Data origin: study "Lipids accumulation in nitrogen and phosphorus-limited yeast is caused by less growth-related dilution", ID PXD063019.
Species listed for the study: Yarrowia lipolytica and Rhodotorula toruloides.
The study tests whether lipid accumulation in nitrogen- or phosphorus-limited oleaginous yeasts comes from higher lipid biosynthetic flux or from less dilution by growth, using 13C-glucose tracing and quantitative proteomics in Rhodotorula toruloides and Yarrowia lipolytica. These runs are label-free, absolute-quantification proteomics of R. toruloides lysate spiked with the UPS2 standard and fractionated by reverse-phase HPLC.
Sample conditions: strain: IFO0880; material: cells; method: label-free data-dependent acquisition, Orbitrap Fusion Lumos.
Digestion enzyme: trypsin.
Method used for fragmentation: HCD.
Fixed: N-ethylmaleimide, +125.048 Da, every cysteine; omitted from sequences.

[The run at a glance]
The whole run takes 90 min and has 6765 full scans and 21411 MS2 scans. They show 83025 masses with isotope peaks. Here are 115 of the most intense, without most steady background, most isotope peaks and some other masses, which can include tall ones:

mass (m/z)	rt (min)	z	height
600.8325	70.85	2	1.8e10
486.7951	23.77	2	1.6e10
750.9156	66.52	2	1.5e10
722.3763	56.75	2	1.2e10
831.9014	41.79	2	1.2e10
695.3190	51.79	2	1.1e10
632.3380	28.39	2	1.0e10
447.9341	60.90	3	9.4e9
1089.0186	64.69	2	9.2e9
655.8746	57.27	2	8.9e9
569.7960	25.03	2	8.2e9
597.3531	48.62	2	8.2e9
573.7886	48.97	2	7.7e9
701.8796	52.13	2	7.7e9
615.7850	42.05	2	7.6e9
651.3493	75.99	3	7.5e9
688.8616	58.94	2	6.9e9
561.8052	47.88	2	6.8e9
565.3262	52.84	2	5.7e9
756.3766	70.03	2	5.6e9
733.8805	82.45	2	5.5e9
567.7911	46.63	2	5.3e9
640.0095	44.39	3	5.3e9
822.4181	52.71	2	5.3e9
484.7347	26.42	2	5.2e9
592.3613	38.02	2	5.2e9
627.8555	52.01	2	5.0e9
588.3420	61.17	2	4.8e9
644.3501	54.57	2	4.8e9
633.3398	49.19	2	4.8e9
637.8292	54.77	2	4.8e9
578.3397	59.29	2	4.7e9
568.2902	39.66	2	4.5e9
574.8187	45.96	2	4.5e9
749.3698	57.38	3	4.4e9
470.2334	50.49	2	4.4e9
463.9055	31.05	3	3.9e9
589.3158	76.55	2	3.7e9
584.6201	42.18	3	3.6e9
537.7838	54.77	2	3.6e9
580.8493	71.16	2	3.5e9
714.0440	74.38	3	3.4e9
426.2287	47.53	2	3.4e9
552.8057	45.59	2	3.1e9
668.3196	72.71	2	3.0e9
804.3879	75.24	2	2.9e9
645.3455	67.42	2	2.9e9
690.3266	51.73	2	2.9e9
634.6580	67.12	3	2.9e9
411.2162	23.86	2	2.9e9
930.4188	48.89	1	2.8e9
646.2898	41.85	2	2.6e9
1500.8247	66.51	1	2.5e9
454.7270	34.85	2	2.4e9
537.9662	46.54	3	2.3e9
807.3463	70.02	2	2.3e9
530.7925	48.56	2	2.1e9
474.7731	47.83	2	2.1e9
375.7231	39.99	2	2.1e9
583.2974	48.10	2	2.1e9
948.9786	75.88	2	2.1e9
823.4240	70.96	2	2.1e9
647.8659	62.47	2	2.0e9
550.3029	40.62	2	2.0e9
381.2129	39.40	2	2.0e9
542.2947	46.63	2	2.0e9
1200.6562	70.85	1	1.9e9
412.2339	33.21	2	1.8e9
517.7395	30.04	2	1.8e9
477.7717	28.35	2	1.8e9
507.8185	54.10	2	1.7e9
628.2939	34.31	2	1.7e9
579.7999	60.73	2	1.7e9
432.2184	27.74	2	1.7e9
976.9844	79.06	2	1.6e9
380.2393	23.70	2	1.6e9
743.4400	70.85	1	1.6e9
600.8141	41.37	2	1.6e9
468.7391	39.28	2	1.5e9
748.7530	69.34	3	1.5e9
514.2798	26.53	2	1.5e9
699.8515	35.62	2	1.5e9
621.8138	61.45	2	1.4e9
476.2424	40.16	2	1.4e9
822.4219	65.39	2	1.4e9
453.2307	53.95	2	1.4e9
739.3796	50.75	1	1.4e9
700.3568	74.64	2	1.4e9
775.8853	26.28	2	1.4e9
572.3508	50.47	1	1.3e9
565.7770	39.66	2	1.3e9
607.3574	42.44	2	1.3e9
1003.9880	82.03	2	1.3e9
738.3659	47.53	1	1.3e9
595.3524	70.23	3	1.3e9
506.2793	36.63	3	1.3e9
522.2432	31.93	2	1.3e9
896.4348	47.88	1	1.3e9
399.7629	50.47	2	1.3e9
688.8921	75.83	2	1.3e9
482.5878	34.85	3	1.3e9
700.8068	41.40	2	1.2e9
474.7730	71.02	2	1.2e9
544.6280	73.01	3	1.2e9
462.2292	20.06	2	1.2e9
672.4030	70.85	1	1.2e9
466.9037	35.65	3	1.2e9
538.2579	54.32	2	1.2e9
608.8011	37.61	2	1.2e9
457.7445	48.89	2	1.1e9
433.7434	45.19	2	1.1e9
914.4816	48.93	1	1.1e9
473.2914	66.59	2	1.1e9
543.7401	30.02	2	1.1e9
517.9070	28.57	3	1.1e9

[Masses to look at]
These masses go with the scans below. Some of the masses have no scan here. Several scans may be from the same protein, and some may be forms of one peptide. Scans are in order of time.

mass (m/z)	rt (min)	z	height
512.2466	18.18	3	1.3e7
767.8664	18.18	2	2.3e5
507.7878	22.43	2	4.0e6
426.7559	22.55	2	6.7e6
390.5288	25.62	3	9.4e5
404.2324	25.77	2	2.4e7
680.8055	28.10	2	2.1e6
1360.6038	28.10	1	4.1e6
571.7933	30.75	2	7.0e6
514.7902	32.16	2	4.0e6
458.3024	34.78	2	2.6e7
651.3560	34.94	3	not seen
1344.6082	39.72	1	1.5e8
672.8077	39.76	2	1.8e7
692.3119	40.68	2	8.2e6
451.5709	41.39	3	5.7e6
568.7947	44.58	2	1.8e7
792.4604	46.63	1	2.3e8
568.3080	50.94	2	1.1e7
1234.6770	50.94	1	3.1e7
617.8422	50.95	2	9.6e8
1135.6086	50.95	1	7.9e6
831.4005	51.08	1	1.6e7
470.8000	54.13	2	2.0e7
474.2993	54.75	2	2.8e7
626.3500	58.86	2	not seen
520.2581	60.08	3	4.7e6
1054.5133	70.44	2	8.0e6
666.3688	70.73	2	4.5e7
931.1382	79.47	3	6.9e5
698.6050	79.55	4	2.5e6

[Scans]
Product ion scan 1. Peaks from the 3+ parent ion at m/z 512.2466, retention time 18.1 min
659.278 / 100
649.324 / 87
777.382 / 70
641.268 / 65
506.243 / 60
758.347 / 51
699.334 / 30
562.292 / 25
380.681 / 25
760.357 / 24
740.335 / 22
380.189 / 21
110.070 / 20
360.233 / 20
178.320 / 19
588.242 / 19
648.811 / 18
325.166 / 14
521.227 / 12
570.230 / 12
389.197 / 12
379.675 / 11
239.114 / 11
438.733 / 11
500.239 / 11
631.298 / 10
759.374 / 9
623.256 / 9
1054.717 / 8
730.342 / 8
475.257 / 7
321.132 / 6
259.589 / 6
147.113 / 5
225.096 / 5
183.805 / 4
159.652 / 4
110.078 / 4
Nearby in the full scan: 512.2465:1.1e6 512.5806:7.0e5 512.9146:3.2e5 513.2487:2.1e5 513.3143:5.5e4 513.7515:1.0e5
Fragment annotation:
- y1, 147.113
- y3, 360.233
- y4, 475.257
- y5, 562.292
- y6, 649.324
- y6++, 325.166
- y7, 777.382
- y7++, 389.197
- y8++, 438.733
- y12++, 648.811
- y13++, 699.334
- b2, 239.114
- b5, 588.242
- b6, 659.278
- b7, 758.347
- b7++, 379.675
- y7-H2O, 759.374
- y7-NH3, 760.357
- y7-H2O++, 380.189
- y7-NH3++, 380.681
- b5-H2O, 570.230
- b6-H2O, 641.268
- b6-H2O++, 321.132
- b7-H2O, 740.335
- precursor-H2O+++, 506.243
- imm(H), 110.070
Rank 1: HTFDSAVQSSDGRK (confidence 99%)

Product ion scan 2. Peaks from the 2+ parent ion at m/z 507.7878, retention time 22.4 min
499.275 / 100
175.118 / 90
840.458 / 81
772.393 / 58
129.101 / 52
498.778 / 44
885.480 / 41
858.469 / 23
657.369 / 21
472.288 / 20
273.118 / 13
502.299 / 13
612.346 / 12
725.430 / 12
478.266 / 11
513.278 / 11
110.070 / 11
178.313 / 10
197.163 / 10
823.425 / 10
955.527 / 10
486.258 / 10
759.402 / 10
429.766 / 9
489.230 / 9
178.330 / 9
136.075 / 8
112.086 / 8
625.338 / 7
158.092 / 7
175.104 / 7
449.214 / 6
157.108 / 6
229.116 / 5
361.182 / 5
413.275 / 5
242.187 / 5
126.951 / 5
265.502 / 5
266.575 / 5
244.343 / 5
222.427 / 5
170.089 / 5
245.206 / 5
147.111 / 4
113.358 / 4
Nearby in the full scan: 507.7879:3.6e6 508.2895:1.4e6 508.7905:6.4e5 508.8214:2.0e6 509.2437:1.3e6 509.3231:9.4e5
Fragment annotation:
- y1, 175.118
- y4, 502.299
- y6, 759.402
- y7, 858.469
- b4, 513.278
- b5, 612.346
- b6, 725.430
- b7, 840.458
- y1-H2O, 157.108
- y1-NH3, 158.092
- y2-NH3, 273.118
- b7-NH3, 823.425
- precursor-H2O++, 498.778
- precursor-NH3++, 499.275
- imm(R-NH3), 112.086
Rank 1: RVQEVLDR (confidence 95%)

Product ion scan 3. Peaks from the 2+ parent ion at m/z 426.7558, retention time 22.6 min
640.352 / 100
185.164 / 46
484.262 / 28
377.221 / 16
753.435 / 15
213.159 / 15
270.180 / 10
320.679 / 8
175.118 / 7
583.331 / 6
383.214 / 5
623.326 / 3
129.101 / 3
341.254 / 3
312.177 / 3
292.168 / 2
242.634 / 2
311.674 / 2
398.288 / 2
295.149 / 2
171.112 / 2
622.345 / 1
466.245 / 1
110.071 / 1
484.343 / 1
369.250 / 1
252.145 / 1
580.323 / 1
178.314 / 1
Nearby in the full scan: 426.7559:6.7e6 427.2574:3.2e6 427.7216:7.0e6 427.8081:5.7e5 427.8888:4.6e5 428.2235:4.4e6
Fragment annotation:
- y1, 175.118
- y2, 312.177
- y3, 383.214
- y4, 484.262
- y4++, 242.634
- y5, 583.331
- y5++, 292.168
- y6, 640.352
- y6++, 320.679
- y7, 753.435
- y7++, 377.221
- b2, 213.159
- b3, 270.180
- b4, 369.250
- y2-NH3, 295.149
- y6-H2O, 622.345
- y6-NH3, 623.326
- y6-H2O++, 311.674
- a2, 185.164
- a4, 341.254
- int LG, 171.112
- imm(H), 110.071
Rank 1: VLGVTAHR (confidence 99%)

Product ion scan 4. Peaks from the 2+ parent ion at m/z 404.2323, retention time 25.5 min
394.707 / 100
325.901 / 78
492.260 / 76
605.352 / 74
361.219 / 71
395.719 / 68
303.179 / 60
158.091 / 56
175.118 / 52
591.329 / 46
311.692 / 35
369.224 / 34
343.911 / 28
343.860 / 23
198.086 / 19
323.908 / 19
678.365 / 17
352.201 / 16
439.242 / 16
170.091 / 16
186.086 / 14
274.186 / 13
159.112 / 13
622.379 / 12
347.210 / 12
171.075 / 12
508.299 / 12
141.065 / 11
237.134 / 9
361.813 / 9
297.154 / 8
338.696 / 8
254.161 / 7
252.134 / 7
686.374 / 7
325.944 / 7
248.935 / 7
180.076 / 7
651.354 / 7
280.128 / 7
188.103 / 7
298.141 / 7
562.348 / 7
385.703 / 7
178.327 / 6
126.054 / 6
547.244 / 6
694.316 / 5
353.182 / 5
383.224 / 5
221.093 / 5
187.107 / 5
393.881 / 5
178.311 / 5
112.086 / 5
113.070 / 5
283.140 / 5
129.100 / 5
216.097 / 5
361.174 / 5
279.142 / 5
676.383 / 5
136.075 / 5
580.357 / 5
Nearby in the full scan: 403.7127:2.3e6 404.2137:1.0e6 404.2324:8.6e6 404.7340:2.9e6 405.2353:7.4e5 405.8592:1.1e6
Fragment annotation: none
Rank 1: not identified

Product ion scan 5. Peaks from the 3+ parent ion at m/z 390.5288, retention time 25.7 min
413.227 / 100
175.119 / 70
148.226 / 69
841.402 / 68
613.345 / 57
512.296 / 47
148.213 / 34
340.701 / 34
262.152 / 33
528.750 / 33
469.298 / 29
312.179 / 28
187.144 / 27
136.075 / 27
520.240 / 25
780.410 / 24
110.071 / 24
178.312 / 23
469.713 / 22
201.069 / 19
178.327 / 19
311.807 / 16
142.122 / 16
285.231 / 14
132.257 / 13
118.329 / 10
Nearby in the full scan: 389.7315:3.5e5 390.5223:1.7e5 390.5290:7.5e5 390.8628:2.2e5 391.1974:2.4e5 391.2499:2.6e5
Fragment annotation:
- y1, 175.119
- y2, 312.179
- y3, 413.227
- y4, 512.296
- y5, 613.345
- y6, 841.402
- y8++, 528.750
- y7-NH3++, 469.713
- y8-NH3++, 520.240
- a2, 187.144
- imm(H), 110.071
Rank 1: LTNCTVTHR (confidence 99%)

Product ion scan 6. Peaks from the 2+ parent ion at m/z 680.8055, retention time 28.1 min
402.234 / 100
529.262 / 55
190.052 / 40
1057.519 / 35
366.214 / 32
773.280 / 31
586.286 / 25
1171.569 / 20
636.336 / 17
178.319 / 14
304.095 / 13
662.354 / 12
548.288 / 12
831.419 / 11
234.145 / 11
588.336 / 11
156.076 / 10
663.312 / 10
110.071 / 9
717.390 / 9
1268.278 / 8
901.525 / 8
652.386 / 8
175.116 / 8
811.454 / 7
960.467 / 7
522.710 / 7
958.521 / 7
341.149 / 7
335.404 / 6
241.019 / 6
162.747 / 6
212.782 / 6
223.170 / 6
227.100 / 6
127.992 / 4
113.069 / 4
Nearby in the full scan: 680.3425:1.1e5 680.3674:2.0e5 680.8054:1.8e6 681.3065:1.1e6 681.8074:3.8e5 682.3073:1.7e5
Fragment annotation:
- y2, 234.145
- y4, 402.234
- y6, 588.336
- y7, 717.390
- y8, 831.419
- y9, 960.467
- y10, 1057.519
- y10++, 529.262
- y11, 1171.569
- y11++, 586.286
- b1, 190.052
- b2, 304.095
- b6, 773.280
- int NPE, 341.149
Rank 1: [+42.0106]-M[+15.9949]NPENESVPASK (confidence 99%)

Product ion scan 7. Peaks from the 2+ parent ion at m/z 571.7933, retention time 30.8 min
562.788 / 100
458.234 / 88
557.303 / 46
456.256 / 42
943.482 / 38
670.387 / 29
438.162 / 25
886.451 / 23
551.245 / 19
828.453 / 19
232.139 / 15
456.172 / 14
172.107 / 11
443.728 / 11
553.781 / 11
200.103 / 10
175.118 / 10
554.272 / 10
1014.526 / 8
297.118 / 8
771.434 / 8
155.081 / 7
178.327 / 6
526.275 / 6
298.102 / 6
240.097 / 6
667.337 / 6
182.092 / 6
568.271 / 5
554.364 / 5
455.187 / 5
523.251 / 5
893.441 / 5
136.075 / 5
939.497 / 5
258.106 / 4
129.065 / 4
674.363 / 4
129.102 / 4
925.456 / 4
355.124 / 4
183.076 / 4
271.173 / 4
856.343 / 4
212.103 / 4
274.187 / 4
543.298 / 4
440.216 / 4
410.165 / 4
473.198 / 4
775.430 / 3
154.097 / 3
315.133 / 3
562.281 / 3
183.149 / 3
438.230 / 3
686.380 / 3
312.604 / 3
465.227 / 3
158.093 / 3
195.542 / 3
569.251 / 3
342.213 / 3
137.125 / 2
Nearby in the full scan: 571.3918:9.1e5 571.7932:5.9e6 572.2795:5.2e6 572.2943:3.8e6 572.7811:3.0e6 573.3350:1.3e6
Fragment annotation:
- y1, 175.118
- y2, 232.139
- y4, 458.234
- y5, 557.303
- y6, 670.387
- y7, 771.434
- y8, 828.453
- y9, 943.482
- y10, 1014.526
- b2, 200.103
- b3, 315.133
- b5, 473.198
- y1-NH3, 158.093
- b2-H2O, 182.092
- b2-NH3, 183.076
- b3-H2O, 297.118
- b3-NH3, 298.102
- b4-NH3, 355.124
- b5-H2O, 455.187
- b5-NH3, 456.172
- b6-H2O, 568.271
- b6-NH3, 569.251
- b7-H2O, 667.337
- b9-H2O, 893.441
- a2, 172.107
- precursor-H2O++, 562.788
Rank 1: QADGTIVPEGR (confidence 99%)

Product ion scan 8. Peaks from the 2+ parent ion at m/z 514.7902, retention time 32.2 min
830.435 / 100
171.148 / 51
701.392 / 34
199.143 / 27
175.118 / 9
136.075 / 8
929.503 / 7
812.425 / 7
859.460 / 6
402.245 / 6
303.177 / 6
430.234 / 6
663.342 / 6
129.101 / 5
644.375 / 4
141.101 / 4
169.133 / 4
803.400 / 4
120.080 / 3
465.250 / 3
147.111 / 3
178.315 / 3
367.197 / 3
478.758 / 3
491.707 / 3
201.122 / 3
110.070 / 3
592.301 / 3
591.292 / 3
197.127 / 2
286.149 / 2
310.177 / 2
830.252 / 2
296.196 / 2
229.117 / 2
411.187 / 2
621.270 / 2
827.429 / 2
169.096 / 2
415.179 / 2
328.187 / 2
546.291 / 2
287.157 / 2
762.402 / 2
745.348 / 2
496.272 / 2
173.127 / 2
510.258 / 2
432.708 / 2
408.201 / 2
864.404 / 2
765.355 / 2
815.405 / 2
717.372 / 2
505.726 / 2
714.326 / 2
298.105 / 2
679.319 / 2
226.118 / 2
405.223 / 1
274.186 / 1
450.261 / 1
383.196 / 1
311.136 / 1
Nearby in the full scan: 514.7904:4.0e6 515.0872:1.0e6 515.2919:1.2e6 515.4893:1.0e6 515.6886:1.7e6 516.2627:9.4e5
Fragment annotation:
- y1, 175.118
- y2, 303.177
- y3, 402.245
- y5, 644.375
- y6, 701.392
- y7, 830.435
- y8, 929.503
- y8++, 465.250
- b2, 199.143
- b3, 328.187
- y2-NH3, 286.149
- y7-H2O, 812.425
- b3-H2O, 310.177
- b4-H2O, 367.197
- a2, 171.148
- int VE-CO, 201.122
- int VE, 229.117
- int VEGE, 415.179
Rank 1: VVEGELVQR (confidence 99%)

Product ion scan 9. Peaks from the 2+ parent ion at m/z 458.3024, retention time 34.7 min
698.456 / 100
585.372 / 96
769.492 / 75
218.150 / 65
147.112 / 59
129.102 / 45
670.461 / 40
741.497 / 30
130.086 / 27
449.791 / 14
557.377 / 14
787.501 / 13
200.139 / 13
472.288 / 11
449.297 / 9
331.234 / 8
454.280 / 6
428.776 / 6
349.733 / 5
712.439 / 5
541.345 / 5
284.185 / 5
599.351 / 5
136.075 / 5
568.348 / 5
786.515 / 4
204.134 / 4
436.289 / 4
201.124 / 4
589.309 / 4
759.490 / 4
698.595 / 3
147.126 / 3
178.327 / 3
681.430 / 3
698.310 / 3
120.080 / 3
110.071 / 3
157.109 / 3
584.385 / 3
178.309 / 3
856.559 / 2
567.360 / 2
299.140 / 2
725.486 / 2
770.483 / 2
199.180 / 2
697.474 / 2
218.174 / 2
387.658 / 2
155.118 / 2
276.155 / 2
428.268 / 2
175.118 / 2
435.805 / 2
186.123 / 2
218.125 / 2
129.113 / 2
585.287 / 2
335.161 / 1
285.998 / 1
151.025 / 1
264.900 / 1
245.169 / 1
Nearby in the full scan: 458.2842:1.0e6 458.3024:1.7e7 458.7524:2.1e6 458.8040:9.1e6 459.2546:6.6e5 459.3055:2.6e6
Fragment annotation:
- y1, 147.112
- y2, 218.150
- y3, 331.234
- b4, 472.288
- b5, 585.372
- b6, 698.456
- b6++, 349.733
- b7, 769.492
- y1-H2O, 129.102
- y1-NH3, 130.086
- y2-H2O, 200.139
- y2-NH3, 201.124
- b4-H2O, 454.280
- b5-H2O, 567.360
- b5-NH3, 568.348
- b5-H2O++, 284.185
- b6-NH3, 681.430
- a1, 129.113
- a5, 557.377
- a6, 670.461
- a7, 741.497
- precursor-H2O++, 449.297
- precursor-NH3++, 449.791
Rank 1: RTLTLIAK (confidence 75%); or RTLTLLAK (confidence 10%); or another sequence or form (confidence 15%)
The sequence fits with Ile and with Leu.

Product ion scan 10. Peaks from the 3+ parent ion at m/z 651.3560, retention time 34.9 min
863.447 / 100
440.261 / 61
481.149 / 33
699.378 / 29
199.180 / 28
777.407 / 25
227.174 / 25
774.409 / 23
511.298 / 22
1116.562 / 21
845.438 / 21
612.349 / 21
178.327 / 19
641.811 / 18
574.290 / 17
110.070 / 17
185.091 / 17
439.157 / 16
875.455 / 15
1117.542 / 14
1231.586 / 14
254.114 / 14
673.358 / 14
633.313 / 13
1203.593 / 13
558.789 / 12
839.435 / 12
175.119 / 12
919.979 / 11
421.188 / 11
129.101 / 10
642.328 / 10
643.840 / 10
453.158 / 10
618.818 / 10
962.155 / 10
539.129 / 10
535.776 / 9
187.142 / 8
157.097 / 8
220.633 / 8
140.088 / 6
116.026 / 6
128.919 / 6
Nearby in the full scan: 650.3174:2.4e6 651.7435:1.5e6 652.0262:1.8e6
Fragment annotation:
- y1, 175.119
- y4, 440.261
- y4++, 220.633
- y5, 511.298
- y6, 612.349
- y7, 699.378
- y12, 1116.562
- y12++, 558.789
- y13, 1203.593
- y16++, 777.407
- y18++, 863.447
- y19++, 919.979
- b2, 227.174
- b18-NH3++, 845.438
- a2, 199.180
- int PS-CO, 157.097
- int PS, 185.091
Rank 1: ILTAPRPSSAASTSTAPPAR (confidence 99%)

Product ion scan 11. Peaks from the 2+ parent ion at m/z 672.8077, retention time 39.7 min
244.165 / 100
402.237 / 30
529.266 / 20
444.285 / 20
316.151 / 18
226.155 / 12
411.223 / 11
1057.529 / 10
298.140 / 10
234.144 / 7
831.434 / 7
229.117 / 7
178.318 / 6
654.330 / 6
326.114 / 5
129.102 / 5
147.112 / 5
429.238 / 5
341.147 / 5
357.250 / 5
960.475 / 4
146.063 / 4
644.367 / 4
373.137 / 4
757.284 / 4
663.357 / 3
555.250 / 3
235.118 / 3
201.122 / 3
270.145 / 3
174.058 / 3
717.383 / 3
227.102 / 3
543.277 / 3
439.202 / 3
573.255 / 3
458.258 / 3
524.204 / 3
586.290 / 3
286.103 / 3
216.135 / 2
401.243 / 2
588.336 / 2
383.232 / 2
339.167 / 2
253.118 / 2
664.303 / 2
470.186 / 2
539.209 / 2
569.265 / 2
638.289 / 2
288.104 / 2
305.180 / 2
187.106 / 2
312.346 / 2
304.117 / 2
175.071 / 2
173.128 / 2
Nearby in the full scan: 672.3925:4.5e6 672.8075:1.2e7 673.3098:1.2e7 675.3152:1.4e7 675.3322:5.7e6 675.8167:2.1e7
Relative to scan 6, this peptide measures about 16.00 Da lighter. The peaks in common include scan 6's y4, y6, y7, y8, y9, y10, y10++ and y11++. Shifted by that mass: that scan's b1 to 174.058, b2 to 288.104, b6 to 757.284.
Fragment annotation:
- y1, 147.112
- y2, 234.144
- y3, 305.180
- y4, 402.237
- y6, 588.336
- y7, 717.383
- y8, 831.434
- y9, 960.475
- y10, 1057.529
- y10++, 529.266
- y11++, 586.290
- b1, 174.058
- b2, 288.104
- b6, 757.284
- y1-H2O, 129.102
- y2-H2O, 216.135
- a1, 146.063
- precursor-NH3++, 664.303
- int ESV-H2O, 298.140
- int ESV, 316.151
- int NPE, 341.147
- int ENE, 373.137
Rank 1: [+42.0106]-MNPENESVPASK (confidence 99%)

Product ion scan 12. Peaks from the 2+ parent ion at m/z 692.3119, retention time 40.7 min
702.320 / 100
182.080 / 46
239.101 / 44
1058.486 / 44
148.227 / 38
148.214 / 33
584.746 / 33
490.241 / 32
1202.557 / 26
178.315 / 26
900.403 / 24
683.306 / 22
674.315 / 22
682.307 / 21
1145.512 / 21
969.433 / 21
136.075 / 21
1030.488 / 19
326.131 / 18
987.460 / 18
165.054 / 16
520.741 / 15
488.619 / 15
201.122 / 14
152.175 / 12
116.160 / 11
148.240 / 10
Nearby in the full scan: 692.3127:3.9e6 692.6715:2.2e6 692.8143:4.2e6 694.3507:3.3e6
Fragment annotation:
- y1, 182.080
- y2, 239.101
- y3, 326.131
- y7, 682.307
- b4, 490.241
- b6, 702.320
- b8, 900.403
- b9, 987.460
- b10, 1058.486
- b11, 1145.512
- b12, 1202.557
- b9-H2O, 969.433
- b10-H2O++, 520.741
- a10, 1030.488
- precursor-H2O++, 683.306
- imm(Y), 136.075
Rank 1: RFGEPDPTSASGY (confidence 99%)

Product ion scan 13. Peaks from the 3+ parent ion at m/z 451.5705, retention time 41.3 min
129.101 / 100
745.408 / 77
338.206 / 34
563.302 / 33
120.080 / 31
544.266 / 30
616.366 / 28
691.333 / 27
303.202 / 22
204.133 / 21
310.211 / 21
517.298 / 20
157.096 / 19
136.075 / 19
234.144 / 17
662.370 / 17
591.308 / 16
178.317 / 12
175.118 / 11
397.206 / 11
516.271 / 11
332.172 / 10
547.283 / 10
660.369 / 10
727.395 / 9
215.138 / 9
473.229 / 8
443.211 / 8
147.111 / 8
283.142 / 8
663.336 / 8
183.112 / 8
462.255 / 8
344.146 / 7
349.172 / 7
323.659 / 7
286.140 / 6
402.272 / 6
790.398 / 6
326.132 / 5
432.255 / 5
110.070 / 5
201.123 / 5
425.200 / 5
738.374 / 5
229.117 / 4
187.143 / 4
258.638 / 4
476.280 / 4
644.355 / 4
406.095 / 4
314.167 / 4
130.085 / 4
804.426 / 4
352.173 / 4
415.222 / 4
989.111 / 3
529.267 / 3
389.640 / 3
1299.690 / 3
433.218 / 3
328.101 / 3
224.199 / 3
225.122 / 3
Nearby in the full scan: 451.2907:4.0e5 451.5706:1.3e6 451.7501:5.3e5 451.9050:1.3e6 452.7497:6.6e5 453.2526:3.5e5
Fragment annotation:
- y1, 147.111
- y2, 234.144
- y3, 349.172
- y4, 462.255
- y5, 563.302
- y6, 662.370
- b4, 473.229
- b5, 544.266
- b6, 691.333
- b7, 790.398
- y1-H2O, 129.101
- y1-NH3, 130.085
- y6-H2O, 644.355
- a5, 516.271
- a6, 663.336
- imm(F), 120.080
Rank 1: MRGQAFVTLDSK (confidence 99%)

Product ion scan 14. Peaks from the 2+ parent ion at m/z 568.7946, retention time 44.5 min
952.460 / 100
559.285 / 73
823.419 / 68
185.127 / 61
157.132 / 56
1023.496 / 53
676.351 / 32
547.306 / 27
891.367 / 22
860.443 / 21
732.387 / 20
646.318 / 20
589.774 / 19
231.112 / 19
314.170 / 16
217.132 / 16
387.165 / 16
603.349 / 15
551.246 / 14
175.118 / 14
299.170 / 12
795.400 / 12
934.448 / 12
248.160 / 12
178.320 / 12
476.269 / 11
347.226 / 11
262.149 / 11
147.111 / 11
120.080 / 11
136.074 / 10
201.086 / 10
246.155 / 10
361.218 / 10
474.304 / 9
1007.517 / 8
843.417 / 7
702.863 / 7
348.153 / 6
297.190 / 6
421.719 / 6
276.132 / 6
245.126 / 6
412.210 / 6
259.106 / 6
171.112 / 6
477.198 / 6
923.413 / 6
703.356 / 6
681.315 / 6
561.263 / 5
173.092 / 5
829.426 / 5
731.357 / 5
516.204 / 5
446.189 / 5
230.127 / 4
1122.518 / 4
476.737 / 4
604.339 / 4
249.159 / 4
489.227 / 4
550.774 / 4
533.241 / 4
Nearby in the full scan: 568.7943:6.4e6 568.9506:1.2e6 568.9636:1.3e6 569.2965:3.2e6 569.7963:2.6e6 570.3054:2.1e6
Fragment annotation:
- y1, 147.111
- y2, 248.160
- y3, 347.226
- y4, 476.269
- y5, 547.306
- y6, 676.351
- y7, 823.419
- y7++, 412.210
- y8, 952.460
- y8++, 476.737
- y9, 1023.496
- b2, 185.127
- b3, 314.170
- y8-H2O, 934.448
- a2, 157.132
- int AE-CO, 173.092
- int AE, 201.086
- int AEF, 348.153
- int AEFE, 477.198
- imm(F), 120.080
Rank 1: LAEFEAEVTK (confidence 99%)

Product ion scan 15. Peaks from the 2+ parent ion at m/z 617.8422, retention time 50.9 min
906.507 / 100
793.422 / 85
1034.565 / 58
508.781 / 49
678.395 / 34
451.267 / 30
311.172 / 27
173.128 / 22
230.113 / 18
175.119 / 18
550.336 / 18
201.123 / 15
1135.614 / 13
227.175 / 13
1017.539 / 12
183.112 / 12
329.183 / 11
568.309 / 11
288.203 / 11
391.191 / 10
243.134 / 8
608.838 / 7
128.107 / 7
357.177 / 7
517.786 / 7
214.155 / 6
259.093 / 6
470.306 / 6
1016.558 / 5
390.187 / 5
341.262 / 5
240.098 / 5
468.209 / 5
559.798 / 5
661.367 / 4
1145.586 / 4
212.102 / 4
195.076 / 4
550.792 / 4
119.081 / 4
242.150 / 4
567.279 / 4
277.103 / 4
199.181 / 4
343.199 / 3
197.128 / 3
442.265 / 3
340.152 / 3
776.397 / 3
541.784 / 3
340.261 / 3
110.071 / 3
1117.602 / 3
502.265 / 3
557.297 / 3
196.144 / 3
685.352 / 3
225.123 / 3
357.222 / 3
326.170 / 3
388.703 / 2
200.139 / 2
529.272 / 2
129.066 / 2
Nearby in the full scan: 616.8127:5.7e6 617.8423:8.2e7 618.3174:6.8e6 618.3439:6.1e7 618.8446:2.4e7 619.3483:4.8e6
Fragment annotation:
- y1, 175.119
- y2, 288.203
- y3, 451.267
- y4, 550.336
- y5, 678.395
- y6, 793.422
- y7, 906.507
- y8, 1034.565
- y8++, 517.786
- y9, 1135.614
- y9++, 568.309
- b2, 201.123
- b3, 329.183
- b4, 442.265
- b5, 557.297
- b6, 685.352
- y5-NH3, 661.367
- y6-NH3, 776.397
- y6-NH3++, 388.703
- y8-H2O, 1016.558
- y8-NH3, 1017.539
- y8-H2O++, 508.781
- y9-H2O, 1117.602
- y9-NH3++, 559.798
- b2-H2O, 183.112
- b3-H2O, 311.172
- a2, 173.128
- precursor-H2O++, 608.838
- int TQ-H2O, 212.102
- int QL-CO, 214.155
- int TQ, 230.113
- int QL, 242.150
- int TQL, 343.199
- int QLD, 357.177
Rank 1: VTQLDQVYIR (confidence 99%)

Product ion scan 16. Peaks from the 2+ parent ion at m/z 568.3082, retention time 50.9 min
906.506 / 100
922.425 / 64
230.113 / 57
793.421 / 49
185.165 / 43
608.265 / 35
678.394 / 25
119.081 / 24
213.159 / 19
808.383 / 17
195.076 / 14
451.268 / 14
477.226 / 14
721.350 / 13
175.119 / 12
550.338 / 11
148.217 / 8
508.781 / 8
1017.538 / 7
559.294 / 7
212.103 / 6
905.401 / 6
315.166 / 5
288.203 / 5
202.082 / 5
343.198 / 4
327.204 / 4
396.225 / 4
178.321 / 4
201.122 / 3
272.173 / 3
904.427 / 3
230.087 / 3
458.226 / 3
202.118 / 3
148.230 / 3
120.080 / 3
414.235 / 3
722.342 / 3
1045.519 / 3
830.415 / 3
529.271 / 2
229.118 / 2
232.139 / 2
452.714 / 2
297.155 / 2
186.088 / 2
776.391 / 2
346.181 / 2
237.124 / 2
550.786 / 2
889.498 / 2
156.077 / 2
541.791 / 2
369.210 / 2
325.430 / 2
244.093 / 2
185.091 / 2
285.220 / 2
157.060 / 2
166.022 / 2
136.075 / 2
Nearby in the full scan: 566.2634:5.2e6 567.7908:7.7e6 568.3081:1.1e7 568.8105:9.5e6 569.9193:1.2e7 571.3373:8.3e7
Against scan 15, this peptide measures about 99.07 Da lighter. The two peak together, so the shorter may have broken off the longer in the ion source. The peaks in common include scan 15's y1, y2, y3, y4, y5, y6 and y7. Shifted by that mass: scan 15's b3 to 230.113 (b2 here), b4 to 343.198 (b3 here), b5 to 458.226 (b4 here).
Fragment annotation:
- y1, 175.119
- y2, 288.203
- y3, 451.268
- y4, 550.338
- y5, 678.394
- y6, 793.421
- y7, 906.506
- b2, 230.113
- b3, 343.198
- b4, 458.226
- y6-NH3, 776.391
- y8-NH3, 1017.538
- y8-H2O++, 508.781
- b2-H2O, 212.103
- a2, 202.118
- int LD-CO, 201.122
- int LD, 229.118
- int DQ, 244.093
- imm(Y), 136.075
Rank 1: TQLDQVYIR (confidence 99%)

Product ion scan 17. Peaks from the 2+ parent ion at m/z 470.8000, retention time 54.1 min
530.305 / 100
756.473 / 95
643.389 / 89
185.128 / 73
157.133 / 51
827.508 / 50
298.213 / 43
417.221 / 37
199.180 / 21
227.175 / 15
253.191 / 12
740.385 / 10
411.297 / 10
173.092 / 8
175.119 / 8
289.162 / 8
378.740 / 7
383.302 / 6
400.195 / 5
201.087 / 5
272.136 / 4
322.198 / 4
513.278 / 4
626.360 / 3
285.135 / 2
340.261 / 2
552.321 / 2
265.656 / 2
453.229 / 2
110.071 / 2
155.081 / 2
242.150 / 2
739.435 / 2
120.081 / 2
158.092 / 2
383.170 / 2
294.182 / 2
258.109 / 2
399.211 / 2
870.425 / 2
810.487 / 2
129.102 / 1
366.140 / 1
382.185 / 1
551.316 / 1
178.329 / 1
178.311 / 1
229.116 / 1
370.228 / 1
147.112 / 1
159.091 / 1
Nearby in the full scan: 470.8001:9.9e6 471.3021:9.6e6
Fragment annotation:
- y1, 175.119
- y2, 289.162
- y3, 417.221
- y4, 530.305
- y4++, 265.656
- y5, 643.389
- y5++, 322.198
- y6, 756.473
- y6++, 378.740
- y7, 827.508
- b2, 185.128
- b3, 298.213
- b4, 411.297
- y1-NH3, 158.092
- y2-NH3, 272.136
- y3-H2O, 399.211
- y3-NH3, 400.195
- y4-NH3, 513.278
- y5-NH3, 626.360
- y6-NH3++, 370.228
- y7-NH3, 810.487
- a2, 157.133
- a4, 383.302
- int LL-CO, 199.180
- int LL, 227.175
- int IQ, 242.150
- int LLI, 340.261
Rank 1: IALLIQNR (confidence 99%)

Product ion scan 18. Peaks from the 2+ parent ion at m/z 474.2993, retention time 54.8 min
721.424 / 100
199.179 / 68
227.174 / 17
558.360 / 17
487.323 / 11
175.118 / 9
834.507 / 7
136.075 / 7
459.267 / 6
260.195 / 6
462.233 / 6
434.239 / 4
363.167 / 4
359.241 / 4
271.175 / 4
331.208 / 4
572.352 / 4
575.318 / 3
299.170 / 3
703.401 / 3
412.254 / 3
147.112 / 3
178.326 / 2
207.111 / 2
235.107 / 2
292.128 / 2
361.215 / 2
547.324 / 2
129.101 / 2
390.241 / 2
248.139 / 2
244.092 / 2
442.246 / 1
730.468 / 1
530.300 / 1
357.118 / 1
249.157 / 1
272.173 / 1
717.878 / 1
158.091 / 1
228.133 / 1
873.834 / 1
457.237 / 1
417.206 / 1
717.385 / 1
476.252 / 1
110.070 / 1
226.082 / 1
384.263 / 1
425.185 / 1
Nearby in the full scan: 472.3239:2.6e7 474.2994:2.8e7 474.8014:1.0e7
Fragment annotation:
- y1, 147.112
- y2, 260.195
- y5, 487.323
- y6, 558.360
- y7, 721.424
- y7++, 361.215
- y8, 834.507
- b2, 227.174
- b3, 390.241
- y1-H2O, 129.101
- a2, 199.179
- int YA-CO, 207.111
- int GAV, 228.133
- int YA, 235.107
- int YAG, 292.128
- int AGAV, 299.170
- int YAGA, 363.167
- imm(Y), 136.075
Rank 1: LIYAGAVLK (confidence 99%)

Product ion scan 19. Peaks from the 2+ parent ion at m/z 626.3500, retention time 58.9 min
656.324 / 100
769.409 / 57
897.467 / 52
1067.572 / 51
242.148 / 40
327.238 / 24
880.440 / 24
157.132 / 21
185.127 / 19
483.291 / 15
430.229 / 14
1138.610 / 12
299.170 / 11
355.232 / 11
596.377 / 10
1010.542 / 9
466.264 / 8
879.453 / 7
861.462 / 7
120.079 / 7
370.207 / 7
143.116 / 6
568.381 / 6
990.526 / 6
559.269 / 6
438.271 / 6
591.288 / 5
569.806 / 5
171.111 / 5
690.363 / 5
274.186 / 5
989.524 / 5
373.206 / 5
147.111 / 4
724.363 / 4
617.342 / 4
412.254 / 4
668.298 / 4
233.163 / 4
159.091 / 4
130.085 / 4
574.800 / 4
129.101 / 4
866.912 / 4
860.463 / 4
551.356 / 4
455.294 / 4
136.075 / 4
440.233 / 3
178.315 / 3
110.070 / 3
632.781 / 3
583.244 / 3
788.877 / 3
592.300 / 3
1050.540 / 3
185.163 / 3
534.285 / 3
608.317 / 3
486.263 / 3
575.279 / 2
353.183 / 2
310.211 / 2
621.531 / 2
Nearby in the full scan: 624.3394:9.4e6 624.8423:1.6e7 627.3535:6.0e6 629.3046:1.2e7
Fragment annotation:
- y1, 147.111
- y3, 373.206
- y4, 430.229
- y5, 559.269
- y6, 656.324
- y7, 769.409
- y8, 897.467
- y9, 1010.542
- y10, 1067.572
- y10++, 534.285
- y11, 1138.610
- y11++, 569.806
- b2, 185.127
- b3, 242.148
- b4, 355.232
- b5, 483.291
- b6, 596.377
- y1-H2O, 129.101
- y1-NH3, 130.085
- y8-H2O, 879.453
- y8-NH3, 880.440
- y8-H2O++, 440.233
- y10-NH3, 1050.540
- b5-NH3, 466.264
- a2, 157.132
- a4, 327.238
- a5, 455.294
- a6, 568.381
- precursor-H2O++, 617.342
- int GL-CO, 143.116
- int GL, 171.111
- int GLQ, 299.170
- int AGLQ, 370.207
- int GLQL, 412.254
Rank 1: LAGLQLPEGPEK (confidence 99%)

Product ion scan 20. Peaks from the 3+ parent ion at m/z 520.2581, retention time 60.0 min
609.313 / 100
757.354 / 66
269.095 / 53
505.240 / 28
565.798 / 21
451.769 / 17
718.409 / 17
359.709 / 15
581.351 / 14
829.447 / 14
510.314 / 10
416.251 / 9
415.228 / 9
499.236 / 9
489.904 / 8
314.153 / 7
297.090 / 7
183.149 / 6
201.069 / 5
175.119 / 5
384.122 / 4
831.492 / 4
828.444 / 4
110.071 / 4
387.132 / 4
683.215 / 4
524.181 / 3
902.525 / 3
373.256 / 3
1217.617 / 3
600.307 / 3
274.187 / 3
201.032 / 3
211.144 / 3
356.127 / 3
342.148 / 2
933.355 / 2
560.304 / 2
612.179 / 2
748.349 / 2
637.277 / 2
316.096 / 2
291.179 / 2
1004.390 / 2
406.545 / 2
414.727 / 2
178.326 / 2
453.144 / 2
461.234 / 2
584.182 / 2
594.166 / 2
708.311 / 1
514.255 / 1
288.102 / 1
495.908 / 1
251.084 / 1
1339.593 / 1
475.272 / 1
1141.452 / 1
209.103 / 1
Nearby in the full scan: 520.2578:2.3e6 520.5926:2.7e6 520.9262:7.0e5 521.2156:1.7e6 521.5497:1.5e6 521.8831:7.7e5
Fragment annotation:
- y1, 175.119
- y2, 274.187
- y3, 373.256
- y4, 510.314
- y5, 581.351
- y5++, 291.179
- y6, 718.409
- y6++, 359.709
- y7, 831.492
- y7++, 416.251
- y8, 902.525
- y8++, 451.769
- y9++, 565.798
- y10, 1217.617
- y10++, 609.313
- y10+++, 406.545
- b2, 342.148
- y10-H2O++, 600.307
- a1, 201.069
- a2, 314.153
- precursor-H2O+++, 514.255
- int HA, 209.103
- int SC-CO, 288.102
- int SC, 316.096
- int SCA, 387.132
- imm(H), 110.071
Rank 1: CISCAIHAHVVR (confidence 99%)

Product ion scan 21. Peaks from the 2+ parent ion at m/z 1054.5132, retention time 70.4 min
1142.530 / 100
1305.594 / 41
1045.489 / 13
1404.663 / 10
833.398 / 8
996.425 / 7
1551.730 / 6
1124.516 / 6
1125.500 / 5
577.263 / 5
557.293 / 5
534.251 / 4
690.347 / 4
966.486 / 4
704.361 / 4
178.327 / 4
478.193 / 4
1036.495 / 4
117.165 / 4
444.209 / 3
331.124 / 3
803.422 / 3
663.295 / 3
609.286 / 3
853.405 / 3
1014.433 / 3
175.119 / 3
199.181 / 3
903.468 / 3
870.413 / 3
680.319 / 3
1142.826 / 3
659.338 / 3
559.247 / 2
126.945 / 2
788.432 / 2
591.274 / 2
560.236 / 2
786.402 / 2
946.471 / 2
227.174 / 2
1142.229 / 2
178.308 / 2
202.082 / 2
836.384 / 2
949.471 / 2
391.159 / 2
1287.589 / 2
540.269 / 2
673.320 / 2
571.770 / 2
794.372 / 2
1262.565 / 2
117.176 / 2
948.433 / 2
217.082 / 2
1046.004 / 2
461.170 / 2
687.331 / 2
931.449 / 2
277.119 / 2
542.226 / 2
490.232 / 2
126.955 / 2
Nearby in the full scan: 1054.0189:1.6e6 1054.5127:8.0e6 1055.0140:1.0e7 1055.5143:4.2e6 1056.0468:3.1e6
Fragment annotation:
- y5, 534.251
- y6, 663.295
- y8, 833.398
- y9, 948.433
- y11, 1142.530
- y11++, 571.770
- y12, 1305.594
- y13, 1404.663
- y14, 1551.730
- b2, 227.174
- b5, 557.293
- b6, 704.361
- b7, 803.422
- b8, 966.486
- y11-H2O, 1124.516
- y11-NH3, 1125.500
- y12-H2O, 1287.589
- b5-NH3, 540.269
- b6-NH3, 687.331
- b7-NH3, 786.402
- b8-NH3, 949.471
- a2, 199.181
- precursor-NH3++, 1046.004
- int SN, 202.082
- int EF, 277.119
- int SNE, 331.124
- int NEF, 391.159
- int LSNE, 444.209
- int SNEF, 478.193
- int NEFV, 490.232
- int PPDGLE, 609.286
Rank 1: LLSNEFVYPPDGLEANSDK (confidence 99%)

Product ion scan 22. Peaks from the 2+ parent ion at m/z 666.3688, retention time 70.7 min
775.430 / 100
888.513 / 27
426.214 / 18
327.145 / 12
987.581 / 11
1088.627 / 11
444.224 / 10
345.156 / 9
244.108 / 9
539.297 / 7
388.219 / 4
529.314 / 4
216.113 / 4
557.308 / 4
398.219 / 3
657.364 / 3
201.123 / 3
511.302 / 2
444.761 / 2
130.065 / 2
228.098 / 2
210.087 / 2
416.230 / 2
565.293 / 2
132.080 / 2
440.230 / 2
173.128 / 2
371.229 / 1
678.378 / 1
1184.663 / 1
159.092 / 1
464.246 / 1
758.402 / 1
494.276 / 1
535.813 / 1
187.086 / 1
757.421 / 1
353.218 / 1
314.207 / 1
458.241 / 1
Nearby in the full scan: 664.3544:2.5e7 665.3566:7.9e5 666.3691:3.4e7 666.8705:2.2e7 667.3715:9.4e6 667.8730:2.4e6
Fragment annotation:
- y4, 464.246
- y5, 565.293
- y6, 678.378
- y7, 775.430
- y7++, 388.219
- y8, 888.513
- y8++, 444.761
- y9, 987.581
- y10, 1088.627
- b2, 244.108
- b3, 345.156
- b4, 444.224
- b5, 557.308
- y7-H2O, 757.421
- y7-NH3, 758.402
- y10-H2O++, 535.813
- b3-H2O, 327.145
- b4-H2O, 426.214
- b5-H2O, 539.297
- a2, 216.113
- a4, 416.230
- a5, 529.314
- precursor-H2O++, 657.364
- int TV-CO, 173.128
- int TV, 201.123
- int TVI, 314.207
- imm(W), 159.092
Rank 1: GWTVIPLTSTTR (confidence 99%)

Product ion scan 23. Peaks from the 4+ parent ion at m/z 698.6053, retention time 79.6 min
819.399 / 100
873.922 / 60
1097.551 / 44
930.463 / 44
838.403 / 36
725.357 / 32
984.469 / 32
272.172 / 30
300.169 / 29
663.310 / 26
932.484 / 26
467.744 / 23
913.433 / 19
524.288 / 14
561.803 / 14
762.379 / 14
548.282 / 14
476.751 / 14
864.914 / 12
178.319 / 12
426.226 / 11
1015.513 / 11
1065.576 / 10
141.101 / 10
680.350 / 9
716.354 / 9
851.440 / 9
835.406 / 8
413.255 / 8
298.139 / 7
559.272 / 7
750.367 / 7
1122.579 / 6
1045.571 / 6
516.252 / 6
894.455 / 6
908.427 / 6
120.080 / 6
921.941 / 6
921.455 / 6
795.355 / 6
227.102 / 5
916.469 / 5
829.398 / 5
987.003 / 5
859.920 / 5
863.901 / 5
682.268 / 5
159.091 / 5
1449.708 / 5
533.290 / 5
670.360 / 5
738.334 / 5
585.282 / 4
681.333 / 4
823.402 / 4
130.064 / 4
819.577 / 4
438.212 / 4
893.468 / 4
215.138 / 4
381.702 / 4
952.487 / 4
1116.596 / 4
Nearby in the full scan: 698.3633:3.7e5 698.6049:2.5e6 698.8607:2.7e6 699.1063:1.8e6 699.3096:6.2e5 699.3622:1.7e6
Fragment annotation:
- y2, 272.172
- y4, 548.282
- y5, 663.310
- y6, 762.379
- y7, 819.399
- y8, 932.484
- y9, 1045.571
- y10, 1116.596
- y15++, 835.406
- b8, 851.440
- b8++, 426.226
- b9, 952.487
- b9++, 476.751
- b10, 1065.576
- b10++, 533.290
- b11++, 561.803
- b14, 1449.708
- b14++, 725.357
- b15+++, 516.252
- b16++, 838.403
- b16+++, 559.272
- b17++, 873.922
- b18++, 930.463
- b19++, 987.003
- b20++, 1015.513
- y21-H2O++, 1097.551
- b7-H2O++, 381.702
- b9-H2O++, 467.744
- b10-H2O++, 524.288
- b14-H2O++, 716.354
- b16-H2O++, 829.398
- b17-H2O++, 864.914
- b18-H2O++, 921.455
- b18-NH3++, 921.941
- int TL, 215.138
- int PE, 227.102
- int PEA, 298.139
- imm(F), 120.080
Rank 1: QRHSASLATLGPDDPEALLGVDFEPR (confidence 99%)

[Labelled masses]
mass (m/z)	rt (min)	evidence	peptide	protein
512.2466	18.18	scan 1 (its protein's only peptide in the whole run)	HTFDSAVQSSDGRK	BY PROTMAP: gi|647398085|emb|CDR41712.1| RHTO0S06e04676g1_1 [Rhodosporidium toruloides] (A0A0K3CBY4) (rests on one peptide)
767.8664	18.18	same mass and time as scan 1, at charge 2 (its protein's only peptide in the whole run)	HTFDSAVQSSDGRK	BY PROTMAP: gi|647398085|emb|CDR41712.1| RHTO0S06e04676g1_1 [Rhodosporidium toruloides] (A0A0K3CBY4) (rests on one peptide)
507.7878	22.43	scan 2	RVQEVLDR	BAG domain-containing protein (A0A2T0AE40)
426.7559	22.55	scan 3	VLGVTAHR	RHTO0S08e05204g1_1 (A0A061B7A1)
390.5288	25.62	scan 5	LTNCTVTHR	Small nuclear ribonucleoprotein Sm D3 (A0A0K3CBD0)
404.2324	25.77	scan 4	unknown	-
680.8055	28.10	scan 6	[+42.0106]-M[+15.9949]NPENESVPASK	BY PROTMAP: gi|472581777|gb|EMS19492.1| MFS transporter, sugar:H+ symporter [Rhodosporidium toruloides NP11] gi|647402513|emb|CDR48746.1| RHTO0S20e00496g1_1 [Rhodosporidium toruloides] (A0A0K3CUF1)
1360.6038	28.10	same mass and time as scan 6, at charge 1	[+42.0106]-M[+15.9949]NPENESVPASK	BY PROTMAP: gi|472581777|gb|EMS19492.1| MFS transporter, sugar:H+ symporter [Rhodosporidium toruloides NP11] gi|647402513|emb|CDR48746.1| RHTO0S20e00496g1_1 [Rhodosporidium toruloides] (A0A0K3CUF1)
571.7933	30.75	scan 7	QADGTIVPEGR	Acyltransferase (A0A2T0AEC2)
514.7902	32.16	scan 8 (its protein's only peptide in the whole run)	VVEGELVQR	Nitrate reductase [NADPH] (A0A061AT42) (rests on one peptide)
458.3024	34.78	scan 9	RTLTLIAK (I or L uncertain)	BY PROTMAP: gi|472583864|gb|EMS21480.1| Ras GTPase-activating protein [Rhodosporidium toruloides NP11] gi|647403649|emb|CDR49740.1| RHTO0S31e00562g1_1 [Rhodosporidium toruloides] (A0A0K3CRN1)
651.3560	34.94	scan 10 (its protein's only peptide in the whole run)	ILTAPRPSSAASTSTAPPAR	Cell division control protein 16 (A0A0K3CF90) (rests on one peptide)
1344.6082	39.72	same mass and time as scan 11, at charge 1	[+42.0106]-MNPENESVPASK	BY PROTMAP: gi|472581777|gb|EMS19492.1| MFS transporter, sugar:H+ symporter [Rhodosporidium toruloides NP11] gi|647402513|emb|CDR48746.1| RHTO0S20e00496g1_1 [Rhodosporidium toruloides] (A0A0K3CUF1)
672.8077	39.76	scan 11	[+42.0106]-MNPENESVPASK	BY PROTMAP: gi|472581777|gb|EMS19492.1| MFS transporter, sugar:H+ symporter [Rhodosporidium toruloides NP11] gi|647402513|emb|CDR48746.1| RHTO0S20e00496g1_1 [Rhodosporidium toruloides] (A0A0K3CUF1)
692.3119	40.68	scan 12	RFGEPDPTSASGY	BY PROTMAP: gi|472581777|gb|EMS19492.1| MFS transporter, sugar:H+ symporter [Rhodosporidium toruloides NP11] gi|647402513|emb|CDR48746.1| RHTO0S20e00496g1_1 [Rhodosporidium toruloides] (A0A0K3CUF1)
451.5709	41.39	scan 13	MRGQAFVTLDSK	RHTO0S08e05204g1_1 (A0A061B7A1)
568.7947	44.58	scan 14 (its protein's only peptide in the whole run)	LAEFEAEVTK	GTP-binding protein (A0A2S9ZZS8) (rests on one peptide)
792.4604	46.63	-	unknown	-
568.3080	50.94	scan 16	TQLDQVYIR	Small nuclear ribonucleoprotein Sm D3 (A0A0K3CBD0)
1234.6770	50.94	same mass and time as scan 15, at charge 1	VTQLDQVYIR	Small nuclear ribonucleoprotein Sm D3 (A0A0K3CBD0)
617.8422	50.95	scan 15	VTQLDQVYIR	Small nuclear ribonucleoprotein Sm D3 (A0A0K3CBD0)
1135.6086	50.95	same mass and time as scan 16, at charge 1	TQLDQVYIR	Small nuclear ribonucleoprotein Sm D3 (A0A0K3CBD0)
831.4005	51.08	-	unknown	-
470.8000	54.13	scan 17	IALLIQNR	BY PROTMAP: gi|472583864|gb|EMS21480.1| Ras GTPase-activating protein [Rhodosporidium toruloides NP11] gi|647403649|emb|CDR49740.1| RHTO0S31e00562g1_1 [Rhodosporidium toruloides] (A0A0K3CRN1)
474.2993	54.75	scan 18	LIYAGAVLK	BAG domain-containing protein (A0A2T0AE40)
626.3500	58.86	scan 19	LAGLQLPEGPEK	Acyltransferase (A0A2T0AEC2)
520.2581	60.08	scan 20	CISCAIHAHVVR	40S ribosomal protein S26 (A0A0K3CG32)
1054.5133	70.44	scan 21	LLSNEFVYPPDGLEANSDK	Acyltransferase (A0A2T0AEC2)
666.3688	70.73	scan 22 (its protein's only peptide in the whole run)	GWTVIPLTSTTR	2-hydroxyacid dehydrogenase (A0A2T0AF63) (rests on one peptide)
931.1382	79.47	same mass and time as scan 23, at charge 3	QRHSASLATLGPDDPEALLGVDFEPR	Acyltransferase (A0A2T0AEC2)
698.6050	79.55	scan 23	QRHSASLATLGPDDPEALLGVDFEPR	Acyltransferase (A0A2T0AEC2)

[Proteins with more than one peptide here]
- Scans 2 and 18: 2 peptides of BAG domain-containing protein (AAT19DRAFT_13298, A0A2T0AE40). These scans cover residues 145-153 and 345-352 of its 368 residues.
- Scans 3 and 13: 2 peptides of RHTO0S08e05204g1_1 (RHTO0S_08e05204g, A0A061B7A1). These scans cover residues 86-93 and 97-108 of its 298 residues.
- Scans 5, 15 and 16: 3 peptides of Small nuclear ribonucleoprotein Sm D3 (FGENESH: predicted gene_3.147, A0A0K3CBD0). These scans cover residues 44-52 and 56-65 of its 126 residues.
- Scans 6, 11 and 12: 2 peptides of BY PROTMAP: gi|472581777|gb|EMS19492.1| MFS transporter, sugar:H+ symporter [Rhodosporidium toruloides NP11] gi|647402513|emb|CDR48746.1| RHTO0S20e00496g1_1 [Rhodosporidium toruloides] (FGENESH: predicted gene_15.18, A0A0K3CUF1). These scans cover residues 1-12 and 96-108 of its 578 residues.
- Scans 7, 19, 21 and 23: 4 peptides of Acyltransferase (AAT19DRAFT_13369, A0A2T0AEC2). These scans cover residues 9-34, 150-161, 595-613 and 777-787 of its 850 residues.
- Scans 9 and 17: 2 peptides of BY PROTMAP: gi|472583864|gb|EMS21480.1| Ras GTPase-activating protein [Rhodosporidium toruloides NP11] gi|647403649|emb|CDR49740.1| RHTO0S31e00562g1_1 [Rhodosporidium toruloides] (FGENESH: predicted gene_16.47, A0A0K3CRN1). These scans cover residues 78-85 and 366-373 of its 771 residues.